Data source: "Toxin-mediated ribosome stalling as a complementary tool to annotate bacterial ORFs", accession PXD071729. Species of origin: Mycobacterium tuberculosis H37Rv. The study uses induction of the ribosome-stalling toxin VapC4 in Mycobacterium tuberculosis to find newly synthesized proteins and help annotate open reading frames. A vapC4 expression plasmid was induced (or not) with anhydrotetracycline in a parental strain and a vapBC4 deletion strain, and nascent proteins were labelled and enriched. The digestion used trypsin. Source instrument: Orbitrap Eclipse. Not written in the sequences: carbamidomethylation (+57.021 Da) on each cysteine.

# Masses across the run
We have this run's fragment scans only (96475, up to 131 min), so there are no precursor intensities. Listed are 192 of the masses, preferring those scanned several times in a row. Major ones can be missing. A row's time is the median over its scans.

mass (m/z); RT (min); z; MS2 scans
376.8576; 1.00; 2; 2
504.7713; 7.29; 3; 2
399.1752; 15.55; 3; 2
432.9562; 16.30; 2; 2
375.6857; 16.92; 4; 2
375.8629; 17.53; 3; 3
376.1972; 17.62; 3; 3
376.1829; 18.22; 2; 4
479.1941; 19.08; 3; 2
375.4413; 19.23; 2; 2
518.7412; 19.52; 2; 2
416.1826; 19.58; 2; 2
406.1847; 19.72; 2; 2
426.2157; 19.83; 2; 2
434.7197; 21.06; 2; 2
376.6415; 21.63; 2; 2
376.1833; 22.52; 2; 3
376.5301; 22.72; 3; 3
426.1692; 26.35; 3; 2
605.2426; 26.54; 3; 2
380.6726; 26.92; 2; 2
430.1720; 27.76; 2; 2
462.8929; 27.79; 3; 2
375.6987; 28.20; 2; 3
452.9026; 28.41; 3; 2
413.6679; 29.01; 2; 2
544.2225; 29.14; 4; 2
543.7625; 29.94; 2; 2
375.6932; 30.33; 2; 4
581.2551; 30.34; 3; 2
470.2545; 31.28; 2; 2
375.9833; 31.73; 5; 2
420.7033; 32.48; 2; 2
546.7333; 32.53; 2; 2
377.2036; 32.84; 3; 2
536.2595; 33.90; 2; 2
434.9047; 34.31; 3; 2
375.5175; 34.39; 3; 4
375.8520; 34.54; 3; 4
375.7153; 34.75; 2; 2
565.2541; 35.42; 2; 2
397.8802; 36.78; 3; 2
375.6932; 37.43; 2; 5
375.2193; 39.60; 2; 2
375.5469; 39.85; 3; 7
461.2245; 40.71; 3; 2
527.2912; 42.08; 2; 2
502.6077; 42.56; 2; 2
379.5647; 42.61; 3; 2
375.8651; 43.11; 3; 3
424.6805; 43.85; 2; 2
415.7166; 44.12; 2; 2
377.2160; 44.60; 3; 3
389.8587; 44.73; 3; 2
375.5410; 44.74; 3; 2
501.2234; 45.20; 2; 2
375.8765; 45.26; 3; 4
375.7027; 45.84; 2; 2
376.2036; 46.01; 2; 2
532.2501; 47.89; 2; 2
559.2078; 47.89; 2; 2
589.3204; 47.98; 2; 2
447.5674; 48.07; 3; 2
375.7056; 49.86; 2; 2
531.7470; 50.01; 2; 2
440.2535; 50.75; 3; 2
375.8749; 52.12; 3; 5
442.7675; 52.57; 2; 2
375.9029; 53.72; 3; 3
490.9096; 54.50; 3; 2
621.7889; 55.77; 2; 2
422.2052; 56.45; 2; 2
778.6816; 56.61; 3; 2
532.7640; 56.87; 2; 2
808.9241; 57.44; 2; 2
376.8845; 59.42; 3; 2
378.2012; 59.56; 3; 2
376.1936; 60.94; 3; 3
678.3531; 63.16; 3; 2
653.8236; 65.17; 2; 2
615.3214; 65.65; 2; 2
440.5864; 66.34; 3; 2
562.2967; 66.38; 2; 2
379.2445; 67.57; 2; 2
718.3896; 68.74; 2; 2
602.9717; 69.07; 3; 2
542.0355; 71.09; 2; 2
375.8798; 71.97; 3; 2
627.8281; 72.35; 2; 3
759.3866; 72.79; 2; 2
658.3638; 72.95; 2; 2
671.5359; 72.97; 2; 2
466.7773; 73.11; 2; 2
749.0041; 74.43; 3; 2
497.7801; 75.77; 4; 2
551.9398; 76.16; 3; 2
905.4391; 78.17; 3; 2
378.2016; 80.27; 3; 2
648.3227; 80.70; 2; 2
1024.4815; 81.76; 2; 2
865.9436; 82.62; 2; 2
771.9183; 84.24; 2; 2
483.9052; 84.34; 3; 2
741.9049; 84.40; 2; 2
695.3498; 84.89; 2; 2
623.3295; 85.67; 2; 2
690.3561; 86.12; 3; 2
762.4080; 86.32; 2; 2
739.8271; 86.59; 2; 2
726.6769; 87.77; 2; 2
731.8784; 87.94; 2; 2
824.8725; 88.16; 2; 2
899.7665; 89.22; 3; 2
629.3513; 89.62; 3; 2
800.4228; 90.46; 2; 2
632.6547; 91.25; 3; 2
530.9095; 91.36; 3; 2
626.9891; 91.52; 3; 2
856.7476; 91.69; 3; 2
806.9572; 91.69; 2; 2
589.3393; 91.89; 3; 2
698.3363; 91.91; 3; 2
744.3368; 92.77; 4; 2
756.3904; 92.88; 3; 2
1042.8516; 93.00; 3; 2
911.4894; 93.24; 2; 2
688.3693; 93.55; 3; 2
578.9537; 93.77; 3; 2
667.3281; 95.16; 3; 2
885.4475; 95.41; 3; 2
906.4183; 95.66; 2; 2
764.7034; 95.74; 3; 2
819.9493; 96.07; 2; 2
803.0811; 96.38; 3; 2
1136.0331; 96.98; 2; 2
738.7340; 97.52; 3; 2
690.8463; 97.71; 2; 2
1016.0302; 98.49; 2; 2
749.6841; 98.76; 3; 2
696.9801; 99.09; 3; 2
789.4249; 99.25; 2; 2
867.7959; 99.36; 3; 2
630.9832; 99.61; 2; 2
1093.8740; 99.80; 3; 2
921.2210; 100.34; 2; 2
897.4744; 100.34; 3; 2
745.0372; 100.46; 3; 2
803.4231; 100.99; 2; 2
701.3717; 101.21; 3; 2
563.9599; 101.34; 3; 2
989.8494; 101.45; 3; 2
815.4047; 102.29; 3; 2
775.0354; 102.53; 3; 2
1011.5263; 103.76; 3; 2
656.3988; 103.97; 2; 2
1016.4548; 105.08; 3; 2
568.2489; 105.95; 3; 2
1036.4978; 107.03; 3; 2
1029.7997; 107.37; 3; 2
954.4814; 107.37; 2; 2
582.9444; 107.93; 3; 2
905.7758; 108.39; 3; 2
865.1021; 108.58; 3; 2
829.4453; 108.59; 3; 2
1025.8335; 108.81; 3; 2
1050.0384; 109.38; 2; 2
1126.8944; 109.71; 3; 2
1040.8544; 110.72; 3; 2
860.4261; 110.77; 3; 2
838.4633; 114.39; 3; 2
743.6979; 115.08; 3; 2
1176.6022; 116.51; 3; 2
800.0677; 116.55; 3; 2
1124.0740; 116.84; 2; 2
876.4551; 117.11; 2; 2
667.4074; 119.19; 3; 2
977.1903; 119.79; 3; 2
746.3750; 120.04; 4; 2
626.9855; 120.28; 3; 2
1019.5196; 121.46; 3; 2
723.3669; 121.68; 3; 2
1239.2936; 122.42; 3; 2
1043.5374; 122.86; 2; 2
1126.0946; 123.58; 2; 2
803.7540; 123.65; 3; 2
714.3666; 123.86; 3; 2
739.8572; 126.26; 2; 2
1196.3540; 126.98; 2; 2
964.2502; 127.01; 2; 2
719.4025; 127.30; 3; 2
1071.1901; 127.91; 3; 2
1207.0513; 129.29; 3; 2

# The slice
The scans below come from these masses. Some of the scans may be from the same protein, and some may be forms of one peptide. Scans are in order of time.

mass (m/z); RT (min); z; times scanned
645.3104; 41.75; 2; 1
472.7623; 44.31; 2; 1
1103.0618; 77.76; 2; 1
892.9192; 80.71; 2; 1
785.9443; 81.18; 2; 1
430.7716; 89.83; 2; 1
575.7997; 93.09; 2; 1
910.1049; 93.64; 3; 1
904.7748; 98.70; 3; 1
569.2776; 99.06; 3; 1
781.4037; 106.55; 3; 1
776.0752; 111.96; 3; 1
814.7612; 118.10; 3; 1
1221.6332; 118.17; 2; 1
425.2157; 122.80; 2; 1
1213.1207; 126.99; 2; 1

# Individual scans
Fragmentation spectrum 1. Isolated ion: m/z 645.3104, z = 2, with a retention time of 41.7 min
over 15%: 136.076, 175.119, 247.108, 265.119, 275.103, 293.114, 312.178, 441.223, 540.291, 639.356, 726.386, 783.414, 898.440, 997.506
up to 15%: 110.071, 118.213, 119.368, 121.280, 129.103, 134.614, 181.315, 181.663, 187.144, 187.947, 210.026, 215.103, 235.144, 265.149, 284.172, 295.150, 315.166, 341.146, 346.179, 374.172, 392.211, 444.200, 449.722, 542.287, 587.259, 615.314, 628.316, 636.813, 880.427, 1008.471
Best hit: EYVDGSVVEHR, 99%
From: NAD-specific glutamate dehydrogenase (gdh, O53203)
Peak annotations: y1 at 175.119, y2 at 312.178, y3 at 441.223, y4 at 540.291, y5 at 639.356, y6 at 726.386, y7 at 783.414, y7++ at 392.211, y8 at 898.440, y8++ at 449.722, y9 at 997.506, b2 at 293.114, y2-NH3 at 295.150, y8-H2O at 880.427, b2-H2O at 275.103, b3-H2O at 374.172, a2 at 265.119, internal VD at 215.103, Imm-H at 110.071, Imm-Y at 136.076

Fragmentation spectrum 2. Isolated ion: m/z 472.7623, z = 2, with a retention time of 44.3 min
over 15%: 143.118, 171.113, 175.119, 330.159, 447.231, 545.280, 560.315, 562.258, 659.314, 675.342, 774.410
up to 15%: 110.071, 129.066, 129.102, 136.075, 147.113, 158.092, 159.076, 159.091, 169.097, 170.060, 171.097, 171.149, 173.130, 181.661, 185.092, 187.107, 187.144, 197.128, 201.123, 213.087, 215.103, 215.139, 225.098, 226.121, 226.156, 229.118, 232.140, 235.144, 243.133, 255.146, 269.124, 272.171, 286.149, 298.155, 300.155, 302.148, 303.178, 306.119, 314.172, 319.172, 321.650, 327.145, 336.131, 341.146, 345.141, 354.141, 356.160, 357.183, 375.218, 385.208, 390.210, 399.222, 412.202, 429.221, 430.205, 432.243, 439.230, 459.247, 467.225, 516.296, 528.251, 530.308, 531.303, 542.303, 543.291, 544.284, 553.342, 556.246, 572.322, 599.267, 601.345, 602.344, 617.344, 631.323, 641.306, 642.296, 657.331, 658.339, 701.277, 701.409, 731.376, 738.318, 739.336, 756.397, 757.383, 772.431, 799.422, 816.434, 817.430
Best hit: AVVDLGSQR, 99%
From: NAD-specific glutamate dehydrogenase (gdh, O53203)
Peak annotations: y1 at 175.119, y2 at 303.178, y3 at 390.210, y4 at 447.231, y5 at 560.315, y6 at 675.342, y7 at 774.410, b2 at 171.113, b4 at 385.208, y1-NH3 at 158.092, y2-NH3 at 286.149, y4-H2O at 429.221, y4-NH3 at 430.205, y5-H2O at 542.303, y5-NH3 at 543.291, y6-H2O at 657.331, y7-H2O at 756.397, y7-NH3 at 757.383, a2 at 143.118, internal VD-CO at 187.107, internal DL-CO at 201.123, internal VD at 215.103, internal DL at 229.118, internal VVD at 314.172
Likely also present: HSEIMGTINQQR, charge 3, m/z 471.90; its peaks: b2 at 225.098, b3 at 354.141, b4 at 467.225, y4 at 545.280, y7 at 816.434

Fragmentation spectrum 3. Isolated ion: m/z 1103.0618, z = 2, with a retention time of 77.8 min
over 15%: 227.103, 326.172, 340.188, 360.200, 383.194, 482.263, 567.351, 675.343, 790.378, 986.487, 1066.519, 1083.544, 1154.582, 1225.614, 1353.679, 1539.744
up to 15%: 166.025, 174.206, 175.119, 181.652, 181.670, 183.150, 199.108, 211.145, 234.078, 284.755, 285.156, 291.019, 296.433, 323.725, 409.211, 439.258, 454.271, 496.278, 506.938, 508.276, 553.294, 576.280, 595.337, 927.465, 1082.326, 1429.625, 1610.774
Best hit: LPEVGVAGEGAAAPPVDVSEANR, 99%
From: NAD-specific glutamate dehydrogenase (gdh, O53203)
Peak annotations: y1 at 175.119, y3 at 360.200, y5 at 576.280, y6 at 675.343, y7 at 790.378, y9 at 986.487, y10 at 1083.544, y11 at 1154.582, y12 at 1225.614, y14 at 1353.679, y16 at 1539.744, y17 at 1610.774, b2 at 211.145, b3 at 340.188, b4 at 439.258, b5 at 496.278, y10-NH3 at 1066.519, a2 at 183.150, internal PE-CO at 199.108, internal PE at 227.103, internal GVAG at 285.156, internal PEV at 326.172, internal PEVG at 383.194, internal PPVD at 409.211, internal PEVGV at 482.263, internal PPVDV at 508.276

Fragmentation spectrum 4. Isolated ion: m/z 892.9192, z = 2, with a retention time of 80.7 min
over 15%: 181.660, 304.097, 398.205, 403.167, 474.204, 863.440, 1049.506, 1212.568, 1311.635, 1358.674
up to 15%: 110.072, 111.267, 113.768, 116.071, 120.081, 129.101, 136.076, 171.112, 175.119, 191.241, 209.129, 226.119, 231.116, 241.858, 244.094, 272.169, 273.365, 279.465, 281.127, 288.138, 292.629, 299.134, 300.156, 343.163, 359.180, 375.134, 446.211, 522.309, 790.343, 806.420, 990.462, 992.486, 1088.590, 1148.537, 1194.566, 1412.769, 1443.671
Best hit: VADGMVYGEGSSGMGVLR, 99%
From: NAD-specific glutamate dehydrogenase (gdh, O53203)
Peak annotations: y1 at 175.119, y8 at 806.420, y9 at 863.440, y10 at 992.486, y11 at 1049.506, y12 at 1212.568, y13 at 1311.635, b2 at 171.112, b4 at 343.163, b5 at 474.204, y12-H2O at 1194.566, a5 at 446.211, internal MV at 231.116, internal ADG at 244.094, internal GMV at 288.138, internal DGM at 304.097, internal ADGM at 375.134, internal DGMV at 403.167, Imm-Y at 136.076

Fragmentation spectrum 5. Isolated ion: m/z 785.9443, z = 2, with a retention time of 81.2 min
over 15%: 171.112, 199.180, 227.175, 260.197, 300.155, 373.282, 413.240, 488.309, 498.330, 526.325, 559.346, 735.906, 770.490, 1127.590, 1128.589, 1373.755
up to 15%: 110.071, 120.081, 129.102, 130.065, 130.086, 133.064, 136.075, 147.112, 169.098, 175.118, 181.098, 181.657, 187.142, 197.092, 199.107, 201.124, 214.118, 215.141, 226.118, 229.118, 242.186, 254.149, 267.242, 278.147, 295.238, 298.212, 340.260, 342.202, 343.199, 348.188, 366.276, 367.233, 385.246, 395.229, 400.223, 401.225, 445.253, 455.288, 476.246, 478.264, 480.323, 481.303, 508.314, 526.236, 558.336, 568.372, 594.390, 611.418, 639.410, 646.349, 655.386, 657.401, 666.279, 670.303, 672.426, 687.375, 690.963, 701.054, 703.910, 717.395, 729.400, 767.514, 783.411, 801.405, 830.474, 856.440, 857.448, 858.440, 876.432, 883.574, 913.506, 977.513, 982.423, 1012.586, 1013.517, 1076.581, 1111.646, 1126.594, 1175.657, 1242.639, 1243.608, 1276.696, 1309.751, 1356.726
Best hit: LTDDDKLLVLAQAR, 90%
From: NAD-specific glutamate dehydrogenase (gdh, O53203)
Peak annotations: y1 at 175.118, y4 at 445.253, y5 at 558.336, y6 at 657.401, y7 at 770.490, y8 at 883.574, y12 at 1356.726, y13++ at 729.400, b2 at 215.141, b7 at 801.405, b6-H2O at 670.303, a2 at 187.142
Likely also present: TPPTVVM(+15.99)LAGLQGSGK, charge 2, m/z 786.43; its peaks: y1 at 147.112, b2 at 199.107, y4 at 348.188, y5 at 476.246, y7 at 646.349, y8 at 717.395, y9 at 830.474, y10 at 977.513, y11 at 1076.581, y13 at 1276.696, y14 at 1373.755

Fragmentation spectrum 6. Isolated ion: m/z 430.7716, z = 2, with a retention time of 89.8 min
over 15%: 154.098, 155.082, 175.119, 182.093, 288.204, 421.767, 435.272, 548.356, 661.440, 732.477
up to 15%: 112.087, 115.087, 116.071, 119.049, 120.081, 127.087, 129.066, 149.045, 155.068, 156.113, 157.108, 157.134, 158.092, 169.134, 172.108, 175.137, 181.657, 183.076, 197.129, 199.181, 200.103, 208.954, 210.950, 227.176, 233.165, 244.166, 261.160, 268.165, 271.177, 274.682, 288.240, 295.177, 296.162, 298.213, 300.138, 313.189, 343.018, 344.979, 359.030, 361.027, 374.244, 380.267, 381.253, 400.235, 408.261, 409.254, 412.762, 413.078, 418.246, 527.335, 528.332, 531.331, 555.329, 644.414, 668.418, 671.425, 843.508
Best hit: QALLFLR, 99%
From: NAD-specific glutamate dehydrogenase (gdh, O53203)
Peak annotations: y1 at 175.119, y2 at 288.204, y3 at 435.272, y4 at 548.356, y4++ at 274.682, y5 at 661.440, y6 at 732.477, b2 at 200.103, b3 at 313.189, y1-H2O at 157.108, y1-NH3 at 158.092, y2-NH3 at 271.177, y3-NH3 at 418.246, y4-NH3 at 531.331, y5-NH3 at 644.414, b2-H2O at 182.093, b2-NH3 at 183.076, b3-H2O at 295.177, b3-NH3 at 296.162, b4-H2O at 408.261, b5-H2O at 555.329, b6-H2O at 668.418, a2 at 172.108, prec-H2O++ at 421.767, internal LL-CO at 199.181, internal LL at 227.176, internal LF-CO at 233.165, internal LF at 261.160, internal ALL at 298.213, internal LLF at 374.244, Imm-R-NH3 at 112.087, Imm-F at 120.081

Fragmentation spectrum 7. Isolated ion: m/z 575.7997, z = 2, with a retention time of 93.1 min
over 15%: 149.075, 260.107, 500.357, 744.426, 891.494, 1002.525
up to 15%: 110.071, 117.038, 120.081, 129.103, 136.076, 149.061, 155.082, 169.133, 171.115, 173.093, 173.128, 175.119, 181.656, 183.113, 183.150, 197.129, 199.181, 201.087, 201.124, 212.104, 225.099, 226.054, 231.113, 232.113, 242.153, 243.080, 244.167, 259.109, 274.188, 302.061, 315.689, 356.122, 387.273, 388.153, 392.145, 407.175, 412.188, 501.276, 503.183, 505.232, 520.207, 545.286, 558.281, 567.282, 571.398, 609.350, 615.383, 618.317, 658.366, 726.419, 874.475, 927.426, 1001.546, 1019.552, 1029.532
Best hit: MQFEDILVR, 99%
From: NAD-specific glutamate dehydrogenase (gdh, O53203)
Peak annotations: y1 at 175.119, y2 at 274.188, y3 at 387.273, y4 at 500.357, y5 at 615.383, y6 at 744.426, y7 at 891.494, y8 at 1019.552, b2 at 260.107, b3 at 407.175, y6-H2O at 726.419, y7-NH3 at 874.475, y8-H2O at 1001.546, y8-NH3 at 1002.525, y8-H2O++ at 501.276, b2-NH3 at 243.080, a2 at 232.113, prec-NH3++ at 567.282, internal FED at 392.145, internal FEDI at 505.232, internal QFED at 520.207, Imm-F at 120.081

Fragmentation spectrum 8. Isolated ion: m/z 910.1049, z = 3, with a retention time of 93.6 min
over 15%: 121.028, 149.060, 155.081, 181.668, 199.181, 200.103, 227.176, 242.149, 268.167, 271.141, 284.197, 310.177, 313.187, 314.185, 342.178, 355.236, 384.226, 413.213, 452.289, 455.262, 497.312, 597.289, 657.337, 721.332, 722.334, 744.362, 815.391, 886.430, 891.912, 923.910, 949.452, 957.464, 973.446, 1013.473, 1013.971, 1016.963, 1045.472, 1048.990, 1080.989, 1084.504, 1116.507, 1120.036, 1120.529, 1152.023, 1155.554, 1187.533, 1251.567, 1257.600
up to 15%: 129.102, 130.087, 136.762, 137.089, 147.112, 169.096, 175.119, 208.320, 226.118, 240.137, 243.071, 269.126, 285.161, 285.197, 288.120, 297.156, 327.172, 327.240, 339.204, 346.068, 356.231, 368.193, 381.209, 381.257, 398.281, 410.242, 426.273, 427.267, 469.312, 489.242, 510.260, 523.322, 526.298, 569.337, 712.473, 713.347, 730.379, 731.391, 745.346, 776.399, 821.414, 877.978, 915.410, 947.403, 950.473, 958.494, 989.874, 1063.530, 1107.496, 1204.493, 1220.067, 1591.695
Best hit: LIGAAAAAGSVGQADAM(+15.99)HYAAAFSEAYK, 99%
From: NAD-specific glutamate dehydrogenase (gdh, O53203)
Peak annotations: y1 at 147.112, y2 at 310.177, y3 at 381.209, y4 at 510.260, y5 at 597.289, y6 at 744.362, y7 at 815.391, y8 at 886.430, y9 at 957.464, y10 at 1120.529, y11 at 1257.600, y17++ at 923.910, y18++ at 973.446, y19++ at 1016.963, y20++ at 1045.472, y21++ at 1080.989, y22++ at 1116.507, y23++ at 1152.023, y24++ at 1187.533, y26++ at 1251.567, b2 at 227.176, b3 at 284.197, b4 at 355.236, b5 at 426.273, b6 at 497.312, y1-H2O at 129.102, y1-NH3 at 130.087, y17-CH4SO++ at 891.912, y17-NH3++ at 915.410, y20-CH4SO++ at 1013.473, y21-CH4SO++ at 1048.990, y22-CH4SO++ at 1084.504, y22-H2O++ at 1107.496, a2 at 199.181, a4 at 327.240, a6 at 469.312, internal QA at 200.103, internal IGA at 242.149, internal GAAA at 271.141, internal SEA at 288.120, internal IGAA at 313.187, y20-CH4SO++ M+1 at 1013.971

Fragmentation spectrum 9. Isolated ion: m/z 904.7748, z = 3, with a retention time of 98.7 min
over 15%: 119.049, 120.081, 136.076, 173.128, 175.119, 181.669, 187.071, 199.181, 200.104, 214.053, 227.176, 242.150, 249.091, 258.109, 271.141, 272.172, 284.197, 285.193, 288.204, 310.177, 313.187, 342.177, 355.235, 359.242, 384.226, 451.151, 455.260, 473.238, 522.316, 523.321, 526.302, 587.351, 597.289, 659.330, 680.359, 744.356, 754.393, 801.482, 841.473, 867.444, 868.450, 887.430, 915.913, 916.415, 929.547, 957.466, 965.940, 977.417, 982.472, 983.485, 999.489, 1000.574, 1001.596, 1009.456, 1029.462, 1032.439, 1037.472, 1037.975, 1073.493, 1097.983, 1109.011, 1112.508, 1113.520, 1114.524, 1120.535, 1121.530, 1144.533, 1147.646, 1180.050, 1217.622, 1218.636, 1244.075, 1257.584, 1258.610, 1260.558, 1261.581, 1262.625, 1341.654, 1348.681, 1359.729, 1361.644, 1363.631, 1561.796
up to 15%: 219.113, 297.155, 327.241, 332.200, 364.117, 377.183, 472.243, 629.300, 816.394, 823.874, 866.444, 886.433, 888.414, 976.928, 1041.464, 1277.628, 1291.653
Compared with scan 8, the neutral mass is about 15.99 Da lighter. The peaks in common include scan 8's b4, y2, y5, y6, y8, y9, y10 and y11. Shifted by that mass, divided by the ion's charge: scan 8's y17++ to 915.913, y20++ to 1037.472.
Best hit: LIGAAAAAGSVGQADAMHYAAAFSEAYK, 90%
From: NAD-specific glutamate dehydrogenase (gdh, O53203)
Peak annotations: y2 at 310.177, y5 at 597.289, y6 at 744.356, y8 at 886.433, y9 at 957.466, y10 at 1120.535, y11 at 1257.584, y11++ at 629.300, y17++ at 915.913, y20++ at 1037.472, b2 at 227.176, b3 at 284.197, b4 at 355.235, a2 at 199.181, a4 at 327.241, Imm-F at 120.081, Imm-Y at 136.076, y10 M+1 at 1121.530
Likely also present: TM(+15.99)DSPDFAQTIEVAIR, charge 2, m/z 905.44; its peaks: y1 at 175.119, b2 at 249.091, y2 at 288.204, y3 at 359.242, b3 at 364.117, b4 at 451.151, y5 at 587.351, y7 at 801.482, y8 at 929.547, y9 at 1000.574, y10 at 1147.646, y12 at 1359.729, y14 at 1561.796

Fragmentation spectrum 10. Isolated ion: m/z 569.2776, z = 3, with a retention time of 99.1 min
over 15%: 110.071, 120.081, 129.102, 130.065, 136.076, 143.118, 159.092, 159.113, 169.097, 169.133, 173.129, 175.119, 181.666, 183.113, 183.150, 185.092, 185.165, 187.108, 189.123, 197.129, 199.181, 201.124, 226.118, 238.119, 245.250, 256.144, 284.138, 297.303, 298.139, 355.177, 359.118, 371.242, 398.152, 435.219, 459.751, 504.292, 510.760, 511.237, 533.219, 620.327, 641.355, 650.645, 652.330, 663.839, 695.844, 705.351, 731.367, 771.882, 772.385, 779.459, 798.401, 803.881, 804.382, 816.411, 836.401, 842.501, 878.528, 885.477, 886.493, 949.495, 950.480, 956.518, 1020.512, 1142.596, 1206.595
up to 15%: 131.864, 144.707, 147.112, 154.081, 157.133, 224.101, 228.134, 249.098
Best hit: VSESPWALMHFM(+15.99)VR, 98%
From: NAD-specific glutamate dehydrogenase (gdh, O53203)
Peak annotations: y1 at 175.119, y5 at 705.351, y8 at 1020.512, y8++ at 510.760, y9 at 1206.595, y10++ at 652.330, y11++ at 695.844, y13++ at 803.881, b2 at 187.108, y4-CH4SO at 504.292, y5-CH4SO at 641.355, y7-CH4SO at 885.477, y8-CH4SO at 956.518, y9-CH4SO at 1142.596, y10-CH4SO++ at 620.327, y11-CH4SO++ at 663.839, y13-CH4SO++ at 771.882, b2-H2O at 169.097, b3-H2O at 298.139, a2 at 159.113, internal PWA at 355.177, Imm-H at 110.071, Imm-F at 120.081, Imm-W at 159.092, y13-CH4SO++ M+1 at 772.385, y13++ M+1 at 804.382

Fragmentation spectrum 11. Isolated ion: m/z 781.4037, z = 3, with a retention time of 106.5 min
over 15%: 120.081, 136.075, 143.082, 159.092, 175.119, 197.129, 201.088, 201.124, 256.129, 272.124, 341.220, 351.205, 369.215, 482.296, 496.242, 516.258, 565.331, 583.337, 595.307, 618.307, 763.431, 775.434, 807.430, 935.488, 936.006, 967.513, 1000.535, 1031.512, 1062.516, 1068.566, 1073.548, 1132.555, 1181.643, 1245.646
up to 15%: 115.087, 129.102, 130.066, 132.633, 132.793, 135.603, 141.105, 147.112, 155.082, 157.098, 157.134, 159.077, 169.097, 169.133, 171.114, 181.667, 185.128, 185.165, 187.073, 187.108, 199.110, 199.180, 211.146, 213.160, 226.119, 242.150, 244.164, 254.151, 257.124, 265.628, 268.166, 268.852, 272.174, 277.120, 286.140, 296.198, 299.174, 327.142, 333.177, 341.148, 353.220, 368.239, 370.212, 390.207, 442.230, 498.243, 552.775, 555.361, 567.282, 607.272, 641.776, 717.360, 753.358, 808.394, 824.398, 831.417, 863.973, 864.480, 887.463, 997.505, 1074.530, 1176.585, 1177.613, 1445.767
Best hit: AAEASWLPASLLTPAM(+15.99)LGAHYR, 90%
From: NAD-specific glutamate dehydrogenase (gdh, O53203)
Peak annotations: y1 at 175.119, y9 at 1031.512, y9++ at 516.258, y10 at 1132.555, y11 at 1245.646, y13 at 1445.767, y15++ at 807.430, y16++ at 863.973, y18++ at 1000.535, b2 at 143.082, b3 at 272.124, y9-CH4SO at 967.513, y10-CH4SO at 1068.566, y11-CH4SO at 1181.643, y15-CH4SO++ at 775.434, b8-H2O at 808.394, a2 at 115.087, internal LGA at 242.150, internal PAS at 256.129, internal LPAS at 369.215, internal PASLL at 482.296, Imm-Y at 136.075, Imm-W at 159.092, y16++ M+1 at 864.480

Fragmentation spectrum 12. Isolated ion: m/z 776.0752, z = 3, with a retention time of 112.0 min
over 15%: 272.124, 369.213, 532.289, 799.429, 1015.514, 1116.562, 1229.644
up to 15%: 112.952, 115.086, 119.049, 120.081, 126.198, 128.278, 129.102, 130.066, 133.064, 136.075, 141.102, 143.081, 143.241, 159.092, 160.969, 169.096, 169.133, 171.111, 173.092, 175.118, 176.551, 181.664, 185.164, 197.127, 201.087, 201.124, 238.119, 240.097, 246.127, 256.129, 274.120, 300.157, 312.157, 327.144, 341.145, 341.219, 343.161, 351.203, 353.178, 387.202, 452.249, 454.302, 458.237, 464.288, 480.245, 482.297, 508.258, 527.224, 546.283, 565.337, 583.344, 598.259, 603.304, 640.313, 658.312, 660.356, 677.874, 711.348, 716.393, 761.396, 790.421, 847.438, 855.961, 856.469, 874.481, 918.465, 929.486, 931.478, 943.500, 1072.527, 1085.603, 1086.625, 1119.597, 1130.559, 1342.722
Against scan 11, this peptide measures about 15.99 Da lighter. Recurring here: scan 11's b2, b3 and y1. Shifted by that mass, divided by the ion's charge: that scan's y9 to 1015.514, y9++ to 508.258, y10 to 1116.562, y11 to 1229.644, y15++ to 799.429.
Best hit: AAEASWLPASLLTPAMLGAHYR, 99%
From: NAD-specific glutamate dehydrogenase (gdh, O53203)
Peak annotations: y1 at 175.118, y4 at 546.283, y5 at 603.304, y6 at 716.393, y7 at 847.438, y8 at 918.465, y9 at 1015.514, y9++ at 508.258, y10 at 1116.562, y11 at 1229.644, y12 at 1342.722, y15++ at 799.429, y16++ at 855.961, b2 at 143.081, b3 at 272.124, b4 at 343.161, y15-H2O++ at 790.421, b6-H2O at 598.259, b7-H2O at 711.348, a2 at 115.086, internal PA-CO at 141.102, internal PA at 169.096, internal LG at 171.111, internal AE-CO at 173.092, internal AE at 201.087, internal SL at 201.124, internal PAS-H2O at 238.119, internal PAS at 256.129, internal SW at 274.120, internal LPAS at 369.213, internal SWL at 387.202, internal ASWL at 458.237, internal PASLL at 482.297, internal PASLLT at 583.344, Imm-Y at 136.075, Imm-W at 159.092, y16++ M+1 at 856.469

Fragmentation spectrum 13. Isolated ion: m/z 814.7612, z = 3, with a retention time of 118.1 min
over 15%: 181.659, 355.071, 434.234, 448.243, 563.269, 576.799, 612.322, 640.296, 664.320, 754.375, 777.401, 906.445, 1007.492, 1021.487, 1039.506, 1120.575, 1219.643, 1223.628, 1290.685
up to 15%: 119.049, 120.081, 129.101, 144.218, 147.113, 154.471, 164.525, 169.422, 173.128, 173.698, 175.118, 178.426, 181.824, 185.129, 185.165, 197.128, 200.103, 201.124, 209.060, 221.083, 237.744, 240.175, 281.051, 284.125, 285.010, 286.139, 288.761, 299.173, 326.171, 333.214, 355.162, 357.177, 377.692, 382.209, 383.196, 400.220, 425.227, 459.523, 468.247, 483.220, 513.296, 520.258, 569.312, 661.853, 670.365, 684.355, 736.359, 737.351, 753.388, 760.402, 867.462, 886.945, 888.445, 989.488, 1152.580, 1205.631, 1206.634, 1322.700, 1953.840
Best hit: QAVTPADAIGDIAVITELTDDSVK, 99%
From: NAD-specific glutamate dehydrogenase (gdh, O53203)
Peak annotations: y1 at 147.113, y3 at 333.214, y4 at 448.243, y5 at 563.269, y6 at 664.320, y7 at 777.401, y8 at 906.445, y9 at 1007.492, y10 at 1120.575, y11 at 1219.643, y12 at 1290.685, b2 at 200.103, b3 at 299.173, b4 at 400.220, b8 at 754.375, b9 at 867.462, b11 at 1039.506, b13 at 1223.628, b14 at 1322.700, y1-H2O at 129.101, y9-H2O at 989.488, b4-H2O at 382.209, b4-NH3 at 383.196, b8-H2O at 736.359, b8-NH3 at 737.351, b13-H2O at 1205.631, internal VT-CO at 173.128, internal AI at 185.129, internal VT at 201.124, internal PAD at 284.125, internal IGD at 286.139, internal PADA at 355.162, internal DAIG at 357.177, internal PADAI at 468.247, b13-H2O M+1 at 1206.634

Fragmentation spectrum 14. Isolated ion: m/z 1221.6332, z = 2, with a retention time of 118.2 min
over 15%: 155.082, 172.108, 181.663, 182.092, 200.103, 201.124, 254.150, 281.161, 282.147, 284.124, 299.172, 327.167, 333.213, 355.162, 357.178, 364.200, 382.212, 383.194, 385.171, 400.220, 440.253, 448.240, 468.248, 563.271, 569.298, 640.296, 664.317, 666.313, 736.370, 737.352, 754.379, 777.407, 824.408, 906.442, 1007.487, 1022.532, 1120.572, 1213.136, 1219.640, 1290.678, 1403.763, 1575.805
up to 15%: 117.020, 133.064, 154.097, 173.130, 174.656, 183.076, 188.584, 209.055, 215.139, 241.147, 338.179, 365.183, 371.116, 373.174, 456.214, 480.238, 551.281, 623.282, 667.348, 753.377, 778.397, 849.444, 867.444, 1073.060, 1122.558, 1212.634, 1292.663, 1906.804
The same neutral mass as scan 13, in a different charge state and at about the same time. Shared peaks include that scan's y5, y6, y7, y8, y9, y10, y11 and y12.
Best hit: QAVTPADAIGDIAVITELTDDSVK, 99%
From: NAD-specific glutamate dehydrogenase (gdh, O53203)
Peak annotations: y3 at 333.213, y4 at 448.240, y5 at 563.271, y6 at 664.317, y7 at 777.407, y8 at 906.442, y9 at 1007.487, y10 at 1120.572, y11 at 1219.640, y12 at 1290.678, y13 at 1403.763, y15 at 1575.805, b2 at 200.103, b3 at 299.172, b4 at 400.220, b8 at 754.379, b2-H2O at 182.092, b2-NH3 at 183.076, b3-H2O at 281.161, b3-NH3 at 282.147, b4-H2O at 382.212, b4-NH3 at 383.194, b5-NH3 at 480.238, b6-NH3 at 551.281, b7-NH3 at 666.313, b8-H2O at 736.370, b8-NH3 at 737.352, b9-H2O at 849.444, a2 at 172.108, prec-H2O++ at 1212.634, prec-NH3++ at 1213.136, internal VT-CO at 173.130, internal VT at 201.124, internal IT at 215.139, internal PAD at 284.124, internal PADA at 355.162, internal DAIG at 357.178, internal TPAD at 385.171, internal PADAI at 468.248

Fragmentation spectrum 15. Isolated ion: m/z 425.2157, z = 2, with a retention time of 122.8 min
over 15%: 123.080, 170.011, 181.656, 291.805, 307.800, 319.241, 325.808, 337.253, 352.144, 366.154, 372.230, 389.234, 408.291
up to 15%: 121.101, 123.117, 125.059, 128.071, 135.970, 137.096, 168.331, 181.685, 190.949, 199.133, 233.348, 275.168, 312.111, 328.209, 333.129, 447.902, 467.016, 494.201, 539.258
Best hit: M(+15.99)TIDPGAK at M+1, 35%
From: NAD-specific glutamate dehydrogenase (gdh, O53203), if the peptide is right
Peak annotations: y3 at 275.168, y4 at 372.230

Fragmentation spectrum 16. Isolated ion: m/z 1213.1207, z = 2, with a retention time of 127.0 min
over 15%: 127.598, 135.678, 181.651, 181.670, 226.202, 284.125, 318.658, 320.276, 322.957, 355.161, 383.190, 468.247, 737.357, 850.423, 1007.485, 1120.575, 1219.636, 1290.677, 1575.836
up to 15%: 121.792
Compared with scan 14, this peptide measures about 17.03 Da lighter. Recurring here: that scan's y9, y10, y11, y12 and y15. Shifted by that mass: scan 14's b4 to 383.190, b8 to 737.357.
Best hit: (-17.03)-QAVTPADAIGDIAVITELTDDSVK, 90%
From: NAD-specific glutamate dehydrogenase (gdh, O53203)
Peak annotations: y9 at 1007.485, y10 at 1120.575, y11 at 1219.636, y12 at 1290.677, y15 at 1575.836, b4 at 383.190, b8 at 737.357, b9 at 850.423, internal PAD at 284.125, internal PADA at 355.161, internal PADAI at 468.247

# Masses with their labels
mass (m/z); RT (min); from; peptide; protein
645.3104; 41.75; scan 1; EYVDGSVVEHR; gdh
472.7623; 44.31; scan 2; AVVDLGSQR; gdh
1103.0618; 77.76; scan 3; LPEVGVAGEGAAAPPVDVSEANR; gdh
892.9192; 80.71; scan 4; VADGMVYGEGSSGMGVLR; gdh
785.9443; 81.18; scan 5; LTDDDKLLVLAQAR; gdh
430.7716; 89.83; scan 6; QALLFLR; gdh
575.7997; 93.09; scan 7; MQFEDILVR; gdh
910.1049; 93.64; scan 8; LIGAAAAAGSVGQADAM(+15.99)HYAAAFSEAYK; gdh
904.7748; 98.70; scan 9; LIGAAAAAGSVGQADAMHYAAAFSEAYK; gdh
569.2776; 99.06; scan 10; VSESPWALMHFM(+15.99)VR; gdh
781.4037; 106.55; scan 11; AAEASWLPASLLTPAM(+15.99)LGAHYR; gdh
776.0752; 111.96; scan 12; AAEASWLPASLLTPAMLGAHYR; gdh
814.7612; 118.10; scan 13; QAVTPADAIGDIAVITELTDDSVK; gdh
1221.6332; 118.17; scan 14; QAVTPADAIGDIAVITELTDDSVK; gdh
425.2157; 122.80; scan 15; M(+15.99)TIDPGAK at M+1 (only a guess); gdh, if the peptide is right
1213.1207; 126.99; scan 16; (-17.03)-QAVTPADAIGDIAVITELTDDSVK; gdh

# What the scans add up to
- Scans 1, 2, 3, 4, 5, 6, 7, 8, 9, 10, 11, 12, 13, 14 and 16: 11 peptides of NAD-specific glutamate dehydrogenase (gdh, O53203). These scans cover residues 48-69, 244-261, 270-283, 301-311, 379-394, 419-427, 440-476 and 494-545 of its 1624 residues. Scan 15 may belong here too.